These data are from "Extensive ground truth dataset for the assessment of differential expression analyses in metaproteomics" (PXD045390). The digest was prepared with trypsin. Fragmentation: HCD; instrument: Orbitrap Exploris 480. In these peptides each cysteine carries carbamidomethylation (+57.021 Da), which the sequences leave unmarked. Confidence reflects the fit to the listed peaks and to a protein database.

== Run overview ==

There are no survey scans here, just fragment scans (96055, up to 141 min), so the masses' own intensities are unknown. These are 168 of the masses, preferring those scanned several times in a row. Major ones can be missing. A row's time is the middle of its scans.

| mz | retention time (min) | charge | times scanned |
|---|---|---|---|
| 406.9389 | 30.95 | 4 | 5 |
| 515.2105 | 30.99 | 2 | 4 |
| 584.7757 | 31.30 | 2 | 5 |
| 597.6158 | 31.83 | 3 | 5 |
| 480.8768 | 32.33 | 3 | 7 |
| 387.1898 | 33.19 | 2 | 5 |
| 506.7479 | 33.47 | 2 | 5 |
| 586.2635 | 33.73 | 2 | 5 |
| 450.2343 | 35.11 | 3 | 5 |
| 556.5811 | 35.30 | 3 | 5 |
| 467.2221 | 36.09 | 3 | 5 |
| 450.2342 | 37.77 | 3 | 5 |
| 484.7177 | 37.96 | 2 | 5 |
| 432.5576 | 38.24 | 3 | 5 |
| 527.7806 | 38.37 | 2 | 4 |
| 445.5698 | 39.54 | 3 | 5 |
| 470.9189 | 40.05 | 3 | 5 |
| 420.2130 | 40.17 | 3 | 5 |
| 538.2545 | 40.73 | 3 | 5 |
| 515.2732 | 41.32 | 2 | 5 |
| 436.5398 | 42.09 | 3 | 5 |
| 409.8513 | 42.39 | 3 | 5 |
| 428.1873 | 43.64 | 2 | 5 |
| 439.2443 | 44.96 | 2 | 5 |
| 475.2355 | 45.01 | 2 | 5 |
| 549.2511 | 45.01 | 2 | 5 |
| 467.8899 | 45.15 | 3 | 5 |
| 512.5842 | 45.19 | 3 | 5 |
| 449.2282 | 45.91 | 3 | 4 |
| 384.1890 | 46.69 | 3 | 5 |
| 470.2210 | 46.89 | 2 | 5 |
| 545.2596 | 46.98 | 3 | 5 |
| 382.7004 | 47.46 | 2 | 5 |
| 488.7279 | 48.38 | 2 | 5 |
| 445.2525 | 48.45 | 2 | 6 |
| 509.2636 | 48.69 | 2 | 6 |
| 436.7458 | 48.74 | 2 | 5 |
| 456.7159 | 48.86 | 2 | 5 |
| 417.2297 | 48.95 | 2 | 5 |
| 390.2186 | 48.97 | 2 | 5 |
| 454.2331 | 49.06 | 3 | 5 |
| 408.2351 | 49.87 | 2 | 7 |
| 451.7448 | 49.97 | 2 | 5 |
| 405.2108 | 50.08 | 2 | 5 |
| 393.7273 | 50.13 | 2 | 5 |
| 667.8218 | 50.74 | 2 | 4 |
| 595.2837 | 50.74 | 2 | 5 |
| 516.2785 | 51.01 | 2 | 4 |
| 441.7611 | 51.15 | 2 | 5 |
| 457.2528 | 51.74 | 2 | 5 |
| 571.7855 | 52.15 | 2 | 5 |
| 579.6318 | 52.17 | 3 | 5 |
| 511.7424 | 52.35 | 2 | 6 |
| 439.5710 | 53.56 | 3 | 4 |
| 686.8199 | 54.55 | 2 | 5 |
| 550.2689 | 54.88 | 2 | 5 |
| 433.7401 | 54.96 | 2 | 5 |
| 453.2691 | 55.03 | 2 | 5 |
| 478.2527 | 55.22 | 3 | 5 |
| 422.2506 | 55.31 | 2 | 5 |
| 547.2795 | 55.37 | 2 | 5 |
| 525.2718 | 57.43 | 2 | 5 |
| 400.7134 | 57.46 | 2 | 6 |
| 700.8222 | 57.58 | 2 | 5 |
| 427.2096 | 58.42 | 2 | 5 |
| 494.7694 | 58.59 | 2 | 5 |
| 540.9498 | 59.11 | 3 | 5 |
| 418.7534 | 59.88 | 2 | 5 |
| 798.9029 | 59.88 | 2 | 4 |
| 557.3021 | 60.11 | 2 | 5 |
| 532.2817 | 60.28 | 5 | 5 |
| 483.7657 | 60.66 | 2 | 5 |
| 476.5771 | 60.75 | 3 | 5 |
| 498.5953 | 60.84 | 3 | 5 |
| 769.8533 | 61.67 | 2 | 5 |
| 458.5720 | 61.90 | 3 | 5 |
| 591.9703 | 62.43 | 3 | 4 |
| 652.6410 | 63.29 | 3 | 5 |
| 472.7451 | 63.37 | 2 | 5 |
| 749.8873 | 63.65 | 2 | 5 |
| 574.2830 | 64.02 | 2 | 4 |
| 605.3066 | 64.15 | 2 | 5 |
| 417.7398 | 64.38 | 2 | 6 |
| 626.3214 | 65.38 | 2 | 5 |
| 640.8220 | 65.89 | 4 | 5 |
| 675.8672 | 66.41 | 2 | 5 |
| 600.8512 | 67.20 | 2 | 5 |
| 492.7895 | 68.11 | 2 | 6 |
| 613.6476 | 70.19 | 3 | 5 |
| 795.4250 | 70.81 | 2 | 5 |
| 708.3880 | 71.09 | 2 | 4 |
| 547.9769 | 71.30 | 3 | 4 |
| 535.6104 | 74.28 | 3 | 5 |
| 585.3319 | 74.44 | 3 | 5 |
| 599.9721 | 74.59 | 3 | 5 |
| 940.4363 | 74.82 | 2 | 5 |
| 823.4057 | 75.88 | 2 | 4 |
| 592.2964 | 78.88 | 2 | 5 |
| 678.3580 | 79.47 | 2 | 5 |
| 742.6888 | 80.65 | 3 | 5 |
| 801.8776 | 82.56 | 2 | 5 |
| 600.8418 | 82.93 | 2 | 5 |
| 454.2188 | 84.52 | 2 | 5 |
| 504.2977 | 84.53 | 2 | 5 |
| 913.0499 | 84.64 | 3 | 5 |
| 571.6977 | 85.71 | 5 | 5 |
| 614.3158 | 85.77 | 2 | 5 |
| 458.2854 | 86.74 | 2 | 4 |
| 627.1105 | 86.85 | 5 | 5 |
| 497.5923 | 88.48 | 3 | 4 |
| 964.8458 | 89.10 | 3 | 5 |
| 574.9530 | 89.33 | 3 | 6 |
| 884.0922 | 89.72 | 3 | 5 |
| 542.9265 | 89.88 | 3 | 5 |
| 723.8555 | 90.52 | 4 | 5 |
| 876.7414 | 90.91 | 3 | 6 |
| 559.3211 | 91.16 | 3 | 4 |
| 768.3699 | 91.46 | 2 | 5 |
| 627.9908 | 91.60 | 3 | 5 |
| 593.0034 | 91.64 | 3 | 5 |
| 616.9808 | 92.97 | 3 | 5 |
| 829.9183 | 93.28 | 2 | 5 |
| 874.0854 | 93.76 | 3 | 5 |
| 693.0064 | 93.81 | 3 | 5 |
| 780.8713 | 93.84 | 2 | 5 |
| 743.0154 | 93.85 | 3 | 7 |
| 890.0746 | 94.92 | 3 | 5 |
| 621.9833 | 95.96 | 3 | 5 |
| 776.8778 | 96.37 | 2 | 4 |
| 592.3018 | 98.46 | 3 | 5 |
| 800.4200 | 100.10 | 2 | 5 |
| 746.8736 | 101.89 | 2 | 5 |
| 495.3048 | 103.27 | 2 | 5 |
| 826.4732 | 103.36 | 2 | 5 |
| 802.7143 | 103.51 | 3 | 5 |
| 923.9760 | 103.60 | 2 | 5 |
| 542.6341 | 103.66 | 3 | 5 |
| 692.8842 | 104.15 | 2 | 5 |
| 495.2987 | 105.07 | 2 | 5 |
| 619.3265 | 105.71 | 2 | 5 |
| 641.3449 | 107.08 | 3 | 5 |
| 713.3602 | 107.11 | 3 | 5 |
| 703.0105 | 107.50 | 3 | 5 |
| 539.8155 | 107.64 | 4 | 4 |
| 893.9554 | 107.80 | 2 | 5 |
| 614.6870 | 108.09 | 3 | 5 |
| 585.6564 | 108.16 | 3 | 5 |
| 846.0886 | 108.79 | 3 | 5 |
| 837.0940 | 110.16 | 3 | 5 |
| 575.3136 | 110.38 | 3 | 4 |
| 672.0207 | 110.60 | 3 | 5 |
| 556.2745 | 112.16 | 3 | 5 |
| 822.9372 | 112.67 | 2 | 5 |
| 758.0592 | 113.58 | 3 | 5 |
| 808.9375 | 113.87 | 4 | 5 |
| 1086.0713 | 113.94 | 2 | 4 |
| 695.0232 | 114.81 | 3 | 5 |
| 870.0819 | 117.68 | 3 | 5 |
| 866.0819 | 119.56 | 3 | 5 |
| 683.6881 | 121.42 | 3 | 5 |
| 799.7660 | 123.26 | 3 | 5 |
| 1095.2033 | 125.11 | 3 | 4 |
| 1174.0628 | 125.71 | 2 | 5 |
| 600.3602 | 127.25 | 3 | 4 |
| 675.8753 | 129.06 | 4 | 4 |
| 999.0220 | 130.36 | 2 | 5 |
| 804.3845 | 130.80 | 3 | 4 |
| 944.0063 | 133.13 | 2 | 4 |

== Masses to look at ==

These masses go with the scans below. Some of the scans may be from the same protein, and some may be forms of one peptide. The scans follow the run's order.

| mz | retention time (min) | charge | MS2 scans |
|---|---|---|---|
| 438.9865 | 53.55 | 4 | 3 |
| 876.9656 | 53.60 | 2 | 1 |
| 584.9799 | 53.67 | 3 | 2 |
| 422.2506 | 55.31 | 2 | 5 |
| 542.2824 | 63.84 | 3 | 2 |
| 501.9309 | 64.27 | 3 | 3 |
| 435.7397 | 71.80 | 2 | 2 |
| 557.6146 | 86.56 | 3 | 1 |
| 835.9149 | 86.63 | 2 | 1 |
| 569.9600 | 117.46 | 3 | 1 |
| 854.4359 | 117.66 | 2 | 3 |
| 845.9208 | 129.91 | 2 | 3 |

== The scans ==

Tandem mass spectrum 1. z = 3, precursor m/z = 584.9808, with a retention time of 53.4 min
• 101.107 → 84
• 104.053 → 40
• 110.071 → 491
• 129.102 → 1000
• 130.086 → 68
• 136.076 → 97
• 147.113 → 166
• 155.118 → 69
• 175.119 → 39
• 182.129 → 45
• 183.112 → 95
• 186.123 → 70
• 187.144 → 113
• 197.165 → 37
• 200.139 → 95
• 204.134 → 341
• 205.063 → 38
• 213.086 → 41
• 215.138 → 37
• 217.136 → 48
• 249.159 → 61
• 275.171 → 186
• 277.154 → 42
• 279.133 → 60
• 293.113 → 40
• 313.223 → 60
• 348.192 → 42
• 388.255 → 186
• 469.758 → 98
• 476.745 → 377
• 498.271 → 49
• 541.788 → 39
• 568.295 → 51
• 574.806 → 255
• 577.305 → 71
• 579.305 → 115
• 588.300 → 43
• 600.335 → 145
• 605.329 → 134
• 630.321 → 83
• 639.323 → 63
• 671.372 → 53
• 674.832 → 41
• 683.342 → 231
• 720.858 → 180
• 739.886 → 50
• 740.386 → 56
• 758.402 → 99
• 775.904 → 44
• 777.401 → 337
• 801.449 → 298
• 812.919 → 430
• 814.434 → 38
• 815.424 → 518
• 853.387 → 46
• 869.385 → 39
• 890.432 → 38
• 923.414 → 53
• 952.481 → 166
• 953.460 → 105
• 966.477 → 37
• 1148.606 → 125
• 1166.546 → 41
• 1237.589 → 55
Assigned peaks: y(1) +K (147.11), y(2) +G (204.13), y(3) +A (275.17), y(4) +I (388.26), y(6) +PD (600.34), y(7) +A (671.37), y(8) +S (758.40), y(9) +G (815.42), y(10) +H (952.48), y(10)++ (476.75), y(12) +PV (1148.61), y(12)++ (574.81), y(13)++ +E (639.32), y(14)++ +Y (720.86), y(15)++ +L (777.40), y(16)++ +A (812.92), b(2) +KA (200.14), b(3) +L (313.22), b(5) +YE (605.33), b(7) +PV (801.45), b(8)++ +H (469.76), b(9)++ +G (498.27), b(10)++ +S (541.79), b(11)++ +A (577.31), b(13)++ +PD (683.34), b(14)++ +I (739.89), y(1)-H2O (129.10), y(1)-NH3 (130.09), y(2)-H2O (186.12), y(8)-H2O (740.39), y(13)-H2O++ (630.32), b(2)-H2O (182.13), b(2)-NH3 (183.11), b(5)-NH3 (588.30), b(11)-H2O++ (568.30), b(13)-NH3++ (674.83), a(1) (101.11), parent-NH3+++ (579.31), int. PD (213.09), int. LY-CO (249.16), int. LY (277.15), int. YE (293.11), int. ALY (348.19), H immonium (110.07), Y immonium (136.08)
Proposed peptides: {"KALYEPVHGSAPDIAGK": "firm"}
From: 3-isopropylmalate dehydrogenase (leuB, Q1MA50, Rhizobium johnstonii)

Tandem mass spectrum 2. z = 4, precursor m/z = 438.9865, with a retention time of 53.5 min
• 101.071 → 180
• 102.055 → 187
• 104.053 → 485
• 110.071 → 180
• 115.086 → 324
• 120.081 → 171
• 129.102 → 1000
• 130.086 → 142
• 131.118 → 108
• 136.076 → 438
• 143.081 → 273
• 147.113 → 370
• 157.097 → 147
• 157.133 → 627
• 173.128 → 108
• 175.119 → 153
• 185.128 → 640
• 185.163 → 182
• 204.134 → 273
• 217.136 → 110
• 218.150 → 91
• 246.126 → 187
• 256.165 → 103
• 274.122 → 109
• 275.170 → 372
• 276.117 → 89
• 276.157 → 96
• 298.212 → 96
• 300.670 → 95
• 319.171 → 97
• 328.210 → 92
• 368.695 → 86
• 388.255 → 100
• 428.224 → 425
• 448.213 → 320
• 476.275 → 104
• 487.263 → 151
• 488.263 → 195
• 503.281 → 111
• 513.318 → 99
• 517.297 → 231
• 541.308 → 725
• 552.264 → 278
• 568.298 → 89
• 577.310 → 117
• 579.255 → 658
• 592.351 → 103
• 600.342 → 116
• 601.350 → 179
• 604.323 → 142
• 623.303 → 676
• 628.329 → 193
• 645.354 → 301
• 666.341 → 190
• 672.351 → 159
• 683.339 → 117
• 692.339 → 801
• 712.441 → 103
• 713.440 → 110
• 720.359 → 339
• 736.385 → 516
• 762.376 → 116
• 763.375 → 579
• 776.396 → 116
The same neutral mass as scan 1, in a different charge state and at about the same time. Shared peaks include that scan's b(11)++, b(13)++, y(1), y(2), y(3), y(4) and y(6).
Assigned peaks: y(1) +K (147.11), y(2) +G (204.13), y(3) +A (275.17), y(4) +I (388.26), y(5) +D (503.28), y(6) +P (600.34), y(6)++ (300.67), b(11)++ (577.31), b(13)++ +PD (683.34), y(1)-H2O (129.10), y(1)-NH3 (130.09), b(11)-H2O++ (568.30), E immonium (102.06), H immonium (110.07), Y immonium (136.08)
Proposed peptides: {"KALYEPVHGSAPDIAGK": "good"}
From: 3-isopropylmalate dehydrogenase (leuB, Q1MA50, Rhizobium johnstonii)
Probably co-isolated: RAAELMQADLAK, charge 3, m/z 439.57; its peaks: y(2) (218.15), b(4) (428.22), y(5) (517.30), b(5) (541.31), y(6) (645.35), b(6) (672.35), y(7) (776.40)

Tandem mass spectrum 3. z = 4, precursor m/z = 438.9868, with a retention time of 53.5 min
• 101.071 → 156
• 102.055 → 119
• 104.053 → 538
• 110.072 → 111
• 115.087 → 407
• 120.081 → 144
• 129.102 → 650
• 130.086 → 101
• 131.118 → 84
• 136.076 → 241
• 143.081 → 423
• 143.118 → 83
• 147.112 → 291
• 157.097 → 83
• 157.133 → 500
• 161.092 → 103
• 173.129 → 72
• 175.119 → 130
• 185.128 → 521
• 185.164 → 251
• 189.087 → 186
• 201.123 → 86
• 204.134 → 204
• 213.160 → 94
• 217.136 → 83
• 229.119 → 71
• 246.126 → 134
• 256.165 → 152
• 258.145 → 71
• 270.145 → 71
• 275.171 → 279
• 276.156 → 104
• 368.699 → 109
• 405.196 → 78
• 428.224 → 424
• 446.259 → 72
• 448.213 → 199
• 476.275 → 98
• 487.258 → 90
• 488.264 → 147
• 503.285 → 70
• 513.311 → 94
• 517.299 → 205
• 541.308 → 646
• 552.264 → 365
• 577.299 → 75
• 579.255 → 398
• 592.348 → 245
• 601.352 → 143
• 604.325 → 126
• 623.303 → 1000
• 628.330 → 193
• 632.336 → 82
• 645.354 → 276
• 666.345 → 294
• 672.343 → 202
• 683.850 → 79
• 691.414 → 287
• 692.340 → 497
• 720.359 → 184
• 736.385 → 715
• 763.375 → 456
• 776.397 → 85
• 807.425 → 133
The same precursor as scan 2 and at about the same time. The peaks in common include scan 2's b(11)++, y(1), y(2), y(3) and y(5).
Assigned peaks: y(1) +K (147.11), y(2) +G (204.13), y(3) +A (275.17), y(5) +DI (503.29), b(11)++ (577.30), y(1)-H2O (129.10), y(1)-NH3 (130.09), y(3)-NH3 (258.15), E immonium (102.06), H immonium (110.07), Y immonium (136.08)
Proposed peptides: {"KALYEPVHGSAPDIAGK": "good"}
From: 3-isopropylmalate dehydrogenase (leuB, Q1MA50, Rhizobium johnstonii)
Probably co-isolated: AAIAFEEK, charge 2, m/z 439.73; its peaks: b(2) (143.08), b(3) (256.17), y(2) (276.16), y(3) (405.20), y(4) (552.26), y(5) (623.30), y(6) (736.39), y(7) (807.43)

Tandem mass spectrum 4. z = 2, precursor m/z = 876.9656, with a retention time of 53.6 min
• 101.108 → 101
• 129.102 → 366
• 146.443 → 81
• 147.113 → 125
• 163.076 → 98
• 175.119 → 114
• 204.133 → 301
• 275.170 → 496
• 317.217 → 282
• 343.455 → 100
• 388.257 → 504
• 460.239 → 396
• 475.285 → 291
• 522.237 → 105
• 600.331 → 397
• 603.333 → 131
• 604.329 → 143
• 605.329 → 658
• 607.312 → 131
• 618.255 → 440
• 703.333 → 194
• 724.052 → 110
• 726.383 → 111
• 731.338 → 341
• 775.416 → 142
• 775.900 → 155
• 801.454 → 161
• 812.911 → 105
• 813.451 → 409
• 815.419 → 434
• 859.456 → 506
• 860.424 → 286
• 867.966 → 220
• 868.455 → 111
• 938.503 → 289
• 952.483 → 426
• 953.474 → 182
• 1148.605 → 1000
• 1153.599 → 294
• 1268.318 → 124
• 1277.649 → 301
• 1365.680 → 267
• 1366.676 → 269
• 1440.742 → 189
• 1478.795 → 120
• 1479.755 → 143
Same neutral mass as scan 2, in a different charge state and at about the same time. Shared peaks include that scan's y(1), y(2), y(3), y(4) and y(6).
Assigned peaks: y(1) +K (147.11), y(2) +G (204.13), y(3) +A (275.17), y(4) +I (388.26), y(6) +PD (600.33), y(9) +GSA (815.42), y(10) +H (952.48), y(12) +PV (1148.61), y(13) +E (1277.65), y(16)++ +ALY (812.91), b(5) (605.33), b(7) +PV (801.45), b(8) +H (938.50), b(11) +GSA (1153.60), b(13) +PD (1365.68), b(15)++ +IA (775.42), y(1)-H2O (129.10), a(1) (101.11), parent-H2O++ (867.97), parent-NH3++ (868.46), b(13) iso1 (1366.68)
Proposed peptides: {"KALYEPVHGSAPDIAGK": "firm"}
From: 3-isopropylmalate dehydrogenase (leuB, Q1MA50, Rhizobium johnstonii)

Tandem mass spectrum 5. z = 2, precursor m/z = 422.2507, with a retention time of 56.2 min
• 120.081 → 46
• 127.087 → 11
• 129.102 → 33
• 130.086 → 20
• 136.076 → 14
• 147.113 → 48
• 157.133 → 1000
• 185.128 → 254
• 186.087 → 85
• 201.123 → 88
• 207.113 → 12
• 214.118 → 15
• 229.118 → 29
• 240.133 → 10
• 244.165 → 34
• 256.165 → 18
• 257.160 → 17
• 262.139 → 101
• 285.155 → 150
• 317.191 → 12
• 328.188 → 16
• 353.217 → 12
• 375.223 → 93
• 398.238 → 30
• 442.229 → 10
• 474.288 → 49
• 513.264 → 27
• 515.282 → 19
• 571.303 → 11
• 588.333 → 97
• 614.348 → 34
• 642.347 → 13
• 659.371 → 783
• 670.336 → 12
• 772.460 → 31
Assigned peaks: y(1) +K (147.11), y(2) +D (262.14), y(3) +L (375.22), y(4) +V (474.29), y(5) +N (588.33), y(6) +A (659.37), y(7) +I (772.46), b(2) +AI (185.13), b(3) +A (256.17), y(1)-H2O (129.10), y(1)-NH3 (130.09), y(5)-NH3 (571.30), y(6)-NH3 (642.35), a(2) (157.13), int. AN (186.09), int. LD-CO (201.12), int. NV (214.12), int. LD (229.12), int. ANV (285.16), int. VLD (328.19), int. IANV (398.24), int. NVLD (442.23)
Proposed peptides: {"AIANVLDK": "firm"}
From: 3-isopropylmalate dehydrogenase (leuB, Q1MA50, Rhizobium johnstonii)

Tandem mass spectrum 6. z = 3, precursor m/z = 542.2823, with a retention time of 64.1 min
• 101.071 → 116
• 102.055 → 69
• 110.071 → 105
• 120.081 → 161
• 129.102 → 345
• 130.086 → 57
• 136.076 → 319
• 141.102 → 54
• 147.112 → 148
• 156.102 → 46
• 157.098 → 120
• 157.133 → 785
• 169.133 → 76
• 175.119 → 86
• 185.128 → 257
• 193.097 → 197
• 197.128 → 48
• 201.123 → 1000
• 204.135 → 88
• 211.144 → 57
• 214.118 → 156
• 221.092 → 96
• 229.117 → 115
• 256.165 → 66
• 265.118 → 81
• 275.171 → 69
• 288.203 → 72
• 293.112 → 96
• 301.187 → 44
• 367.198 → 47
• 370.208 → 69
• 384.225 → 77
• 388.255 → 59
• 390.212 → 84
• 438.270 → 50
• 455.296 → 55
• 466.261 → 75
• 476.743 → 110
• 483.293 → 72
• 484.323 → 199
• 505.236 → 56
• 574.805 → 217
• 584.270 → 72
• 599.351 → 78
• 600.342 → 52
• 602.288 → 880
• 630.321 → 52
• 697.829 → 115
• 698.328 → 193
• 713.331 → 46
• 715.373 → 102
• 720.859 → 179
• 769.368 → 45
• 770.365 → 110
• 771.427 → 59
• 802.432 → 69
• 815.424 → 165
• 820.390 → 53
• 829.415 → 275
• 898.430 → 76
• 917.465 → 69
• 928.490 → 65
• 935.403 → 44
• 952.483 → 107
Compared with scan 4, the neutral mass is about 128.09 Da lighter. Recurring here: that scan's y(1), y(2), y(3), y(4), y(9) and y(10).
Assigned peaks: y(1) +K (147.11), y(2) +G (204.14), y(3) +A (275.17), y(4) +I (388.26), y(9) (815.42), y(10) +H (952.48), y(10)++ (476.74), y(12)++ +PV (574.81), y(14)++ +YE (720.86), b(2) +AL (185.13), y(1)-H2O (129.10), y(1)-NH3 (130.09), y(13)-H2O++ (630.32), a(2) (157.13), E immonium (102.06), H immonium (110.07), Y immonium (136.08)
Proposed peptides: {"ALYEPVHGSAPDIAGK": "firm"}
From: 3-isopropylmalate dehydrogenase (leuB, Q1MA50, Rhizobium johnstonii)

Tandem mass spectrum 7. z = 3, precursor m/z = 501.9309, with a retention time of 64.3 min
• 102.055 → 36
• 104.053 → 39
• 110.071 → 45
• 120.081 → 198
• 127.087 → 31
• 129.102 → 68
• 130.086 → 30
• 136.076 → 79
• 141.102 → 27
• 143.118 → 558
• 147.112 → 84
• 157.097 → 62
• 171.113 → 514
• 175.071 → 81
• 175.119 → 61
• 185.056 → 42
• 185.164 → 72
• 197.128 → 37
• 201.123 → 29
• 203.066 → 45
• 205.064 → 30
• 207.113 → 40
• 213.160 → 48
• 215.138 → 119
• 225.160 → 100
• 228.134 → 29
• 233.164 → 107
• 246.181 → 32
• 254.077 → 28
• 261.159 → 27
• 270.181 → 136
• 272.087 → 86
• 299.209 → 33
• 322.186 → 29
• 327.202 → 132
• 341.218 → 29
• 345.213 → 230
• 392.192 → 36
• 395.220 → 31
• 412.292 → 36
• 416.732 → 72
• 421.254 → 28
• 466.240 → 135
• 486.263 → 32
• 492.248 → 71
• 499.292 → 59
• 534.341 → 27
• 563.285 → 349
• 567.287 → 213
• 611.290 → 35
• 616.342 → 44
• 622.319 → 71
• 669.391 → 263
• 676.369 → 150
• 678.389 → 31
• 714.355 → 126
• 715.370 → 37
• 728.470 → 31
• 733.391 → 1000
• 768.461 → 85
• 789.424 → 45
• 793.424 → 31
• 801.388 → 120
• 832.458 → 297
Assigned peaks: nothing assigned
Proposed peptides: no reliable match
Part of the spectrum fits: GLVGIAM[Oxidation]PTK, charge 2, m/z 501.79; its peaks: y(1) (147.11), b(2) (171.11), b(3) (270.18), b(4) (327.20), y(3) (345.21), y(4) (492.25), y(5) (563.29), y(6) (676.37), y(7) (733.39), y(8) (832.46)

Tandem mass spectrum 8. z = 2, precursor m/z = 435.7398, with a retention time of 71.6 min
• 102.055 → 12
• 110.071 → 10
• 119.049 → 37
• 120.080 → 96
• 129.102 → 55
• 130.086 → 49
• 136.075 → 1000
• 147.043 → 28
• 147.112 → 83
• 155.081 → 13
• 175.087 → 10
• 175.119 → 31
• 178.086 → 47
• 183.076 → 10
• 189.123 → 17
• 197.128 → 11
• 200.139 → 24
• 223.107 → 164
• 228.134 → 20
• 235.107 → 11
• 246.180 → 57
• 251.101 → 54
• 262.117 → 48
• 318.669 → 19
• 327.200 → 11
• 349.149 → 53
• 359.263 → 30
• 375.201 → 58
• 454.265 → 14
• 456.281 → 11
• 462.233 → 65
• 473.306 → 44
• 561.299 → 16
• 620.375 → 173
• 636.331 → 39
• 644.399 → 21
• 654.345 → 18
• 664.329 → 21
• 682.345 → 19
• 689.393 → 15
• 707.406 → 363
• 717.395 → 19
Assigned peaks: y(1) +K (147.11), y(2) +V (246.18), y(3) +L (359.26), y(4) +N (473.31), y(5) +F (620.38), y(6) +S (707.41), b(2) +YS (251.10), y(1)-H2O (129.10), y(1)-NH3 (130.09), y(4)-NH3 (456.28), y(6)-H2O (689.39), a(2) (223.11), int. NL-CO (200.14), int. NL (228.13), int. SF (235.11), int. FN (262.12), int. NLV (327.20), int. SFN (349.15), int. FNL (375.20), int. SFNL (462.23), F immonium (120.08), Y immonium (136.08)
Proposed peptides: {"YSFNLVK": "firm"}
From: 3-isopropylmalate dehydrogenase (leuB, Q1MA50, Rhizobium johnstonii)

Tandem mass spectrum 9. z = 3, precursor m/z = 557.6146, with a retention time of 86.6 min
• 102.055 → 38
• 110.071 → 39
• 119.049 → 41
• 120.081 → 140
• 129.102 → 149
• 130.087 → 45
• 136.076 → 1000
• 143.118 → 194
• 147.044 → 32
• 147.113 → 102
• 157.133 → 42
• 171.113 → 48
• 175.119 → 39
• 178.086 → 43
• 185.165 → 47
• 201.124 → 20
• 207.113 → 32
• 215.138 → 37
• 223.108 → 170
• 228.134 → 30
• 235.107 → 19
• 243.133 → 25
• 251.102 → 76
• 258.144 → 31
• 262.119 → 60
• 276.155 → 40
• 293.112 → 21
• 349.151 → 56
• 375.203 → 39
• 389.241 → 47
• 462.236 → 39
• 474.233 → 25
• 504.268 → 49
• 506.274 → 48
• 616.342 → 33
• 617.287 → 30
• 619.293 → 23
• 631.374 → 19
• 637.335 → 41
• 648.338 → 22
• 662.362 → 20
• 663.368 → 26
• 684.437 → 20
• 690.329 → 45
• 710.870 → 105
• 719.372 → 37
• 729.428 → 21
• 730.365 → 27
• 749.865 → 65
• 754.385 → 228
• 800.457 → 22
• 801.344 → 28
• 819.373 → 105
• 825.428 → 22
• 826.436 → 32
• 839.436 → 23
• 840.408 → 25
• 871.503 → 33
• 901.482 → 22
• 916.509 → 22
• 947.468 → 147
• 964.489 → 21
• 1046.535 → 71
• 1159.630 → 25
Compared with scan 8, the neutral mass is about 800.36 Da heavier. The peaks in common include that scan's b(2) and y(1). Shifted by that mass: that scan's y(2) to 1046.54 (y(9) here), y(3) to 1159.63 (y(10) here).
Assigned peaks: y(1) +K (147.11), y(2) +E (276.16), y(3) +L (389.24), y(4) +D (504.27), y(5) +D (619.29), y(6) +A (690.33), y(7) +E (819.37), y(8) +K (947.47), y(8)++ (474.23), y(9) +V (1046.54), y(10) +L (1159.63), y(11)++ +N (637.34), y(12)++ +F (710.87), y(13)++ +S (754.39), b(2) +YS (251.10), y(1)-H2O (129.10), y(1)-NH3 (130.09), y(2)-H2O (258.14), a(2) (223.11), int. SF-CO (207.11), int. LE-CO (215.14), int. NL (228.13), int. SF (235.11), int. LE (243.13), int. FN (262.12), int. SFN (349.15), int. FNL (375.20), int. SFNL (462.24), E immonium (102.06), F immonium (120.08), Y immonium (136.08)
Proposed peptides: {"YSFNLVKEADDLEK": "firm"}
From: 3-isopropylmalate dehydrogenase (leuB, Q1MA50, Rhizobium johnstonii)

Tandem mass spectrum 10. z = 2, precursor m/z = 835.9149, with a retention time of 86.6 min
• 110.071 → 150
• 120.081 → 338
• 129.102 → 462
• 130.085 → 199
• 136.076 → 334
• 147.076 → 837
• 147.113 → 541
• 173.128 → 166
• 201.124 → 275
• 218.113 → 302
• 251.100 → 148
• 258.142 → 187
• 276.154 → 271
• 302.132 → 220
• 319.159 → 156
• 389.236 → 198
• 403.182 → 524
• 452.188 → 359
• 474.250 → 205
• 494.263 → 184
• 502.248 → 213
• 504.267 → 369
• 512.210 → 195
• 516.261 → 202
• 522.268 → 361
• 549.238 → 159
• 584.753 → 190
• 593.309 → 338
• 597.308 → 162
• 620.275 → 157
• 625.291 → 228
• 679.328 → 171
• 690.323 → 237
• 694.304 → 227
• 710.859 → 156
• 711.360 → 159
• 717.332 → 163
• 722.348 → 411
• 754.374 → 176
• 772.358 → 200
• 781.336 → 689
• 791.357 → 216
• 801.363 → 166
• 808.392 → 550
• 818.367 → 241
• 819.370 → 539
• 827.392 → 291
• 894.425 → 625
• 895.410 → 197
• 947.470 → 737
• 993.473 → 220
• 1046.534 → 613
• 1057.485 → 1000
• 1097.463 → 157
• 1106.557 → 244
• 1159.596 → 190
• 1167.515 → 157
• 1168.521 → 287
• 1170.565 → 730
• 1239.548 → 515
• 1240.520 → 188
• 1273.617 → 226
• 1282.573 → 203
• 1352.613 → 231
The same neutral mass as scan 9, at another charge and at about the same time. Shared peaks include that scan's y(3), y(4), y(6), y(7), y(8), y(9), y(12)++ and y(13)++.
Assigned peaks: y(1) +K (147.11), y(2) +E (276.15), y(3) +L (389.24), y(4) +D (504.27), y(6) +AD (690.32), y(7) +E (819.37), y(8) +K (947.47), y(9) +V (1046.53), y(10) +L (1159.60), y(12)++ +FN (710.86), y(13)++ +S (754.37), b(2) +YS (251.10), b(4) +FN (512.21), b(5) +L (625.29), b(11) (1282.57), y(1)-H2O (129.10), y(1)-NH3 (130.09), y(2)-H2O (258.14), y(7)-H2O (801.36), parent-NH3++ (827.39), F immonium (120.08), Y immonium (136.08), y(12)++ iso1 (711.36)
Proposed peptides: {"YSFNLVKEADDLEK": "firm"}
From: 3-isopropylmalate dehydrogenase (leuB, Q1MA50, Rhizobium johnstonii)
Probably co-isolated: VTSDVLYLSAM[Oxidation]EEAK, charge 2, m/z 836.41; its peaks: b(2) (201.12), b(4) (403.18), b(5) (502.25), y(6) (694.30), y(7) (781.34), y(9) (1057.49), y(10) (1170.57)

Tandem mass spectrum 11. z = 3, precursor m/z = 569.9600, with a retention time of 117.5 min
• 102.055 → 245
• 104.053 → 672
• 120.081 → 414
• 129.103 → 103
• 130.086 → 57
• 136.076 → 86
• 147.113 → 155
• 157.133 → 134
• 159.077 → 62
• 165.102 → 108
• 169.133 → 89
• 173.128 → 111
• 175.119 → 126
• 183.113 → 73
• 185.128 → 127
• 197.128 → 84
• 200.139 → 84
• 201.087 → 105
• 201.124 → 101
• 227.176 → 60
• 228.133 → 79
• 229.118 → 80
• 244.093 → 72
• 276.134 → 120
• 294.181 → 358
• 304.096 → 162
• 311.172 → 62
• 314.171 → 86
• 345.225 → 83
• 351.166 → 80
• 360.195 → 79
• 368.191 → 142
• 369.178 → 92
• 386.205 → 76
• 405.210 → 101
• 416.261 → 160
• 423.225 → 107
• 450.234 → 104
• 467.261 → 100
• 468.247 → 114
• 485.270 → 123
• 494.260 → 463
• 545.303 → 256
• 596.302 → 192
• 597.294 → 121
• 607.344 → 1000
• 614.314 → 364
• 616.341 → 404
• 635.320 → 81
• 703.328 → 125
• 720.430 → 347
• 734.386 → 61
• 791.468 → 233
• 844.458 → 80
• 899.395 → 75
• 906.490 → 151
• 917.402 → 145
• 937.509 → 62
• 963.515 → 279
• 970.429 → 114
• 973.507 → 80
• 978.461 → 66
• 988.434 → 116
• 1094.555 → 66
Assigned peaks: y(1) +K (147.11), y(2) +F (294.18), y(3) +E (423.23), y(4) +A (494.26), y(5) +L (607.34), y(6) +I (720.43), y(7) +A (791.47), y(8) +D (906.49), y(9) +G (963.52), y(10) +M (1094.56), b(2) +QV (228.13), b(4) +GT (386.21), b(5) +V (485.27), b(6) +E (614.31), b(9) +MGD (917.40), b(10) +A (988.43), y(1)-H2O (129.10), y(1)-NH3 (130.09), y(3)-H2O (405.21), b(4)-H2O (368.19), b(4)-NH3 (369.18), b(5)-H2O (467.26), b(5)-NH3 (468.25), b(6)-H2O (596.30), b(6)-NH3 (597.29), b(9)-H2O (899.40), b(10)-H2O (970.43), a(2) (200.14), int. AI-CO (157.13), int. GT (159.08), int. TV-CO (173.13), int. TV-H2O (183.11), int. AI (185.13), int. AE (201.09), int. TV (201.12), int. IL (227.18), int. VE (229.12), int. GDA (244.09), int. MGD (304.10), int. LAE (314.17), E immonium (102.06), M immonium (104.05), F immonium (120.08)
Proposed peptides: {"QVGTVEMGDAILAEFK": "firm"}
From: 3-isopropylmalate dehydrogenase (leuB, Q1MA50, Rhizobium johnstonii)
Probably co-isolated: FQPVYVEDIAEAVAR, charge 3, m/z 569.63; its peaks: y(1) (175.12), b(2) (276.13), y(3) (345.23), y(4) (416.26), y(5) (545.30), y(6) (616.34), b(5) (635.32), b(6) (734.39), y(8) (844.46), b(8) (978.46)

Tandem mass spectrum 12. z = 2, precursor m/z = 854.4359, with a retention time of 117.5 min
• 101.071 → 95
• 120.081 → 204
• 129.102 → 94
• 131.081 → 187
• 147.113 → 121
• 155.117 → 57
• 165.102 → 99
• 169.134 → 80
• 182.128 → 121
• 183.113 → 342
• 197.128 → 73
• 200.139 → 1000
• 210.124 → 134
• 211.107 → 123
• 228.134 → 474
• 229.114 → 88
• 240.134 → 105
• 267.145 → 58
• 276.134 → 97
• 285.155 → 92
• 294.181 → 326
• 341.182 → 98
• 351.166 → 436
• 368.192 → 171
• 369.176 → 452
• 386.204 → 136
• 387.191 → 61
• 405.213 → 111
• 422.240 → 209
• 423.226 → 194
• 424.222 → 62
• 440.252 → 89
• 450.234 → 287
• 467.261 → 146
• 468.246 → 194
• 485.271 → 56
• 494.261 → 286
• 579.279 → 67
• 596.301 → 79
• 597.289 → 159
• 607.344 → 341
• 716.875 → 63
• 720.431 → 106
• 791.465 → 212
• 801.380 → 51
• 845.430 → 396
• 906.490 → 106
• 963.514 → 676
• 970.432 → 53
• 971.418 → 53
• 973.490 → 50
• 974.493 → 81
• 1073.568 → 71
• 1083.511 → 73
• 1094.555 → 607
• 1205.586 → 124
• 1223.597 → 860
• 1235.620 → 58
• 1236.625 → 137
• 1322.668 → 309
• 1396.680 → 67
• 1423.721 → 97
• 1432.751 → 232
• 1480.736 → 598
The same neutral mass as scan 11, in a different charge state and at about the same time. The peaks in common include that scan's y(3), y(4), y(5), y(6), y(7), y(8), y(9) and y(10).
Assigned peaks: y(1) +K (147.11), y(2) +F (294.18), y(3) +E (423.23), y(4) +A (494.26), y(5) +L (607.34), y(6) +I (720.43), y(7) +A (791.47), y(8) +D (906.49), y(9) +G (963.51), y(10) +M (1094.56), y(11) +E (1223.60), y(12) +V (1322.67), y(13) +T (1423.72), y(14) +G (1480.74), b(2) +QV (228.13), b(3) +G (285.16), b(4) +T (386.20), b(5) +V (485.27), y(1)-H2O (129.10), y(3)-H2O (405.21), y(11)-H2O (1205.59), b(2)-H2O (210.12), b(2)-NH3 (211.11), b(3)-H2O (267.15), b(4)-H2O (368.19), b(4)-NH3 (369.18), b(5)-H2O (467.26), b(5)-NH3 (468.25), b(6)-H2O (596.30), b(6)-NH3 (597.29), b(10)-H2O (970.43), b(10)-NH3 (971.42), b(11)-H2O (1083.51), b(14)-H2O (1396.68), a(1) (101.07), a(2) (200.14), parent-H2O++ (845.43), F immonium (120.08)
Proposed peptides: {"QVGTVEMGDAILAEFK": "firm"}
From: 3-isopropylmalate dehydrogenase (leuB, Q1MA50, Rhizobium johnstonii)

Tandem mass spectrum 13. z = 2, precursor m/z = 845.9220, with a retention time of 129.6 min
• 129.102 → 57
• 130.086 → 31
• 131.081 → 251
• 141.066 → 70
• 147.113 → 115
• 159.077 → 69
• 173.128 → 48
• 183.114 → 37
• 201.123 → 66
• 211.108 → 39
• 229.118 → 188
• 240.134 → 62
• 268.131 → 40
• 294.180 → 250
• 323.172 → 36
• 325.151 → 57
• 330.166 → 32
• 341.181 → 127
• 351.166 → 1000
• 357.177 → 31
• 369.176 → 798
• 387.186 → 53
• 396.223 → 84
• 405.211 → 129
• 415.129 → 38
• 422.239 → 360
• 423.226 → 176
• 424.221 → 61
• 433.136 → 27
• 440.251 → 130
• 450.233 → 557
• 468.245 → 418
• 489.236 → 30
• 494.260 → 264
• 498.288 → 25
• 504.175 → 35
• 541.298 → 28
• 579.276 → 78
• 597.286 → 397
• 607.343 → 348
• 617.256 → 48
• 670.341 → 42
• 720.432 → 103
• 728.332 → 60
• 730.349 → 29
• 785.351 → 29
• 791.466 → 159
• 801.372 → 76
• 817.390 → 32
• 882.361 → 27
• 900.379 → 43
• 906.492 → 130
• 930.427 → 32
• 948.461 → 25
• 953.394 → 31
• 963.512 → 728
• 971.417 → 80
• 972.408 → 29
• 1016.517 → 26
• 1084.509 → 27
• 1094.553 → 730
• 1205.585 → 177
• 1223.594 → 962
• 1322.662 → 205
Relative to scan 12, this peptide measures about 17.03 Da lighter. The peaks in common include scan 12's y(5), y(6), y(7), y(8), y(9), y(10), y(11) and y(12). Moved by the same mass: that scan's b(2) to 211.11, b(3) to 268.13, b(4) to 369.18, b(5) to 468.25.
Assigned peaks: y(1) +K (147.11), y(2) +F (294.18), y(3) +E (423.23), y(4) +A (494.26), y(5) +L (607.34), y(6) +I (720.43), y(7) +A (791.47), y(8) +D (906.49), y(9) +G (963.51), y(10) +M (1094.55), y(11) +E (1223.59), y(12) +V (1322.66), b(2) +[Gln->pyro-Glu]-QV (211.11), b(3) +G (268.13), b(4) +T (369.18), b(5) +V (468.25), b(6) +E (597.29), b(7) +M (728.33), b(8) +G (785.35), b(9) +D (900.38), b(10) +A (971.42), b(11) +I (1084.51), y(1)-H2O (129.10), y(1)-NH3 (130.09), y(3)-H2O (405.21), y(11)-H2O (1205.59), b(4)-H2O (351.17), b(5)-H2O (450.23), b(6)-H2O (579.28), b(9)-H2O (882.36), b(10)-H2O (953.39), a(2) (183.11), a(3) (240.13), a(4) (341.18), a(5) (440.25), int. GT-CO (131.08), int. GT-H2O (141.07), int. GT (159.08), int. TV-CO (173.13), int. TV (201.12), int. VE (229.12), int. TVE (330.17), int. GDAI (357.18), int. GTVE (387.19), int. EMGD (433.14)
Proposed peptides: {"[Gln->pyro-Glu]-QVGTVEMGDAILAEFK": "firm"}
From: 3-isopropylmalate dehydrogenase (leuB, Q1MA50, Rhizobium johnstonii)

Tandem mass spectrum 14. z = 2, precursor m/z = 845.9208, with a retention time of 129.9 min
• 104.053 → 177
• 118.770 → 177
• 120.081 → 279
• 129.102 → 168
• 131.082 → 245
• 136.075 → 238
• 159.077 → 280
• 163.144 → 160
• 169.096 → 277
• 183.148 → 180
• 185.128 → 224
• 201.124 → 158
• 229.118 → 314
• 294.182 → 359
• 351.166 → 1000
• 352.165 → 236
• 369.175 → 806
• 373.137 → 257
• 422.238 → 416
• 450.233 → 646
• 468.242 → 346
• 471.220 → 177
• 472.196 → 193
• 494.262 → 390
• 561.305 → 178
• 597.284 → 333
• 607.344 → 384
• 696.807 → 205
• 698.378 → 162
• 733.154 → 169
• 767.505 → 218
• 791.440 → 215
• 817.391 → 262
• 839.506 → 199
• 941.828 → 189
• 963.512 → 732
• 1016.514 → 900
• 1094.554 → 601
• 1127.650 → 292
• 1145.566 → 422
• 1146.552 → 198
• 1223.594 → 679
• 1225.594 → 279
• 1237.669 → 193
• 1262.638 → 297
The same precursor as scan 13 and at about the same time. Shared peaks include scan 13's b(5), b(6), y(2), y(4), y(5), y(9), y(10) and y(11).
Assigned peaks: y(2) +FK (294.18), y(4) +AE (494.26), y(5) +L (607.34), y(9) (963.51), y(10) +M (1094.55), y(11) +E (1223.59), b(4) (369.18), b(5) +V (468.24), b(6) +E (597.28), y(1)-H2O (129.10), b(4)-H2O (351.17), b(5)-H2O (450.23), int. GT-CO (131.08), int. GT (159.08), int. AI (185.13), int. TV (201.12), int. VE (229.12), M immonium (104.05), F immonium (120.08)
Proposed peptides: {"[Gln->pyro-Glu]-QVGTVEMGDAILAEFK": "good"}
From: 3-isopropylmalate dehydrogenase (leuB, Q1MA50, Rhizobium johnstonii)

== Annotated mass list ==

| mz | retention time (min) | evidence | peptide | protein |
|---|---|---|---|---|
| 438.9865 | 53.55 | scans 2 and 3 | KALYEPVHGSAPDIAGK | leuB |
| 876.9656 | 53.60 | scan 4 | KALYEPVHGSAPDIAGK | leuB |
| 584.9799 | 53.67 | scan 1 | KALYEPVHGSAPDIAGK | leuB |
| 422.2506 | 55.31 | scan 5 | AIANVLDK | leuB |
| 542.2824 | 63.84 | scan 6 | ALYEPVHGSAPDIAGK | leuB |
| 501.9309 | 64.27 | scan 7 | unknown | - |
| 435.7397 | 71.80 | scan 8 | YSFNLVK | leuB |
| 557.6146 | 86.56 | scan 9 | YSFNLVKEADDLEK | leuB |
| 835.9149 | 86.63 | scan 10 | YSFNLVKEADDLEK | leuB |
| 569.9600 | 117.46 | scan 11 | QVGTVEMGDAILAEFK | leuB |
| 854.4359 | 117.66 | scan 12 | QVGTVEMGDAILAEFK | leuB |
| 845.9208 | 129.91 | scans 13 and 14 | [Gln->pyro-Glu]-QVGTVEMGDAILAEFK | leuB |

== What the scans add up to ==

- Scans 1, 2, 3, 4, 5, 6, 8, 9, 10, 11, 12, 13 and 14: 6 peptides of 3-isopropylmalate dehydrogenase (leuB, Q1MA50, Rhizobium johnstonii). These scans cover residues 282-298, 316-337 and 351-366 of its 370 residues.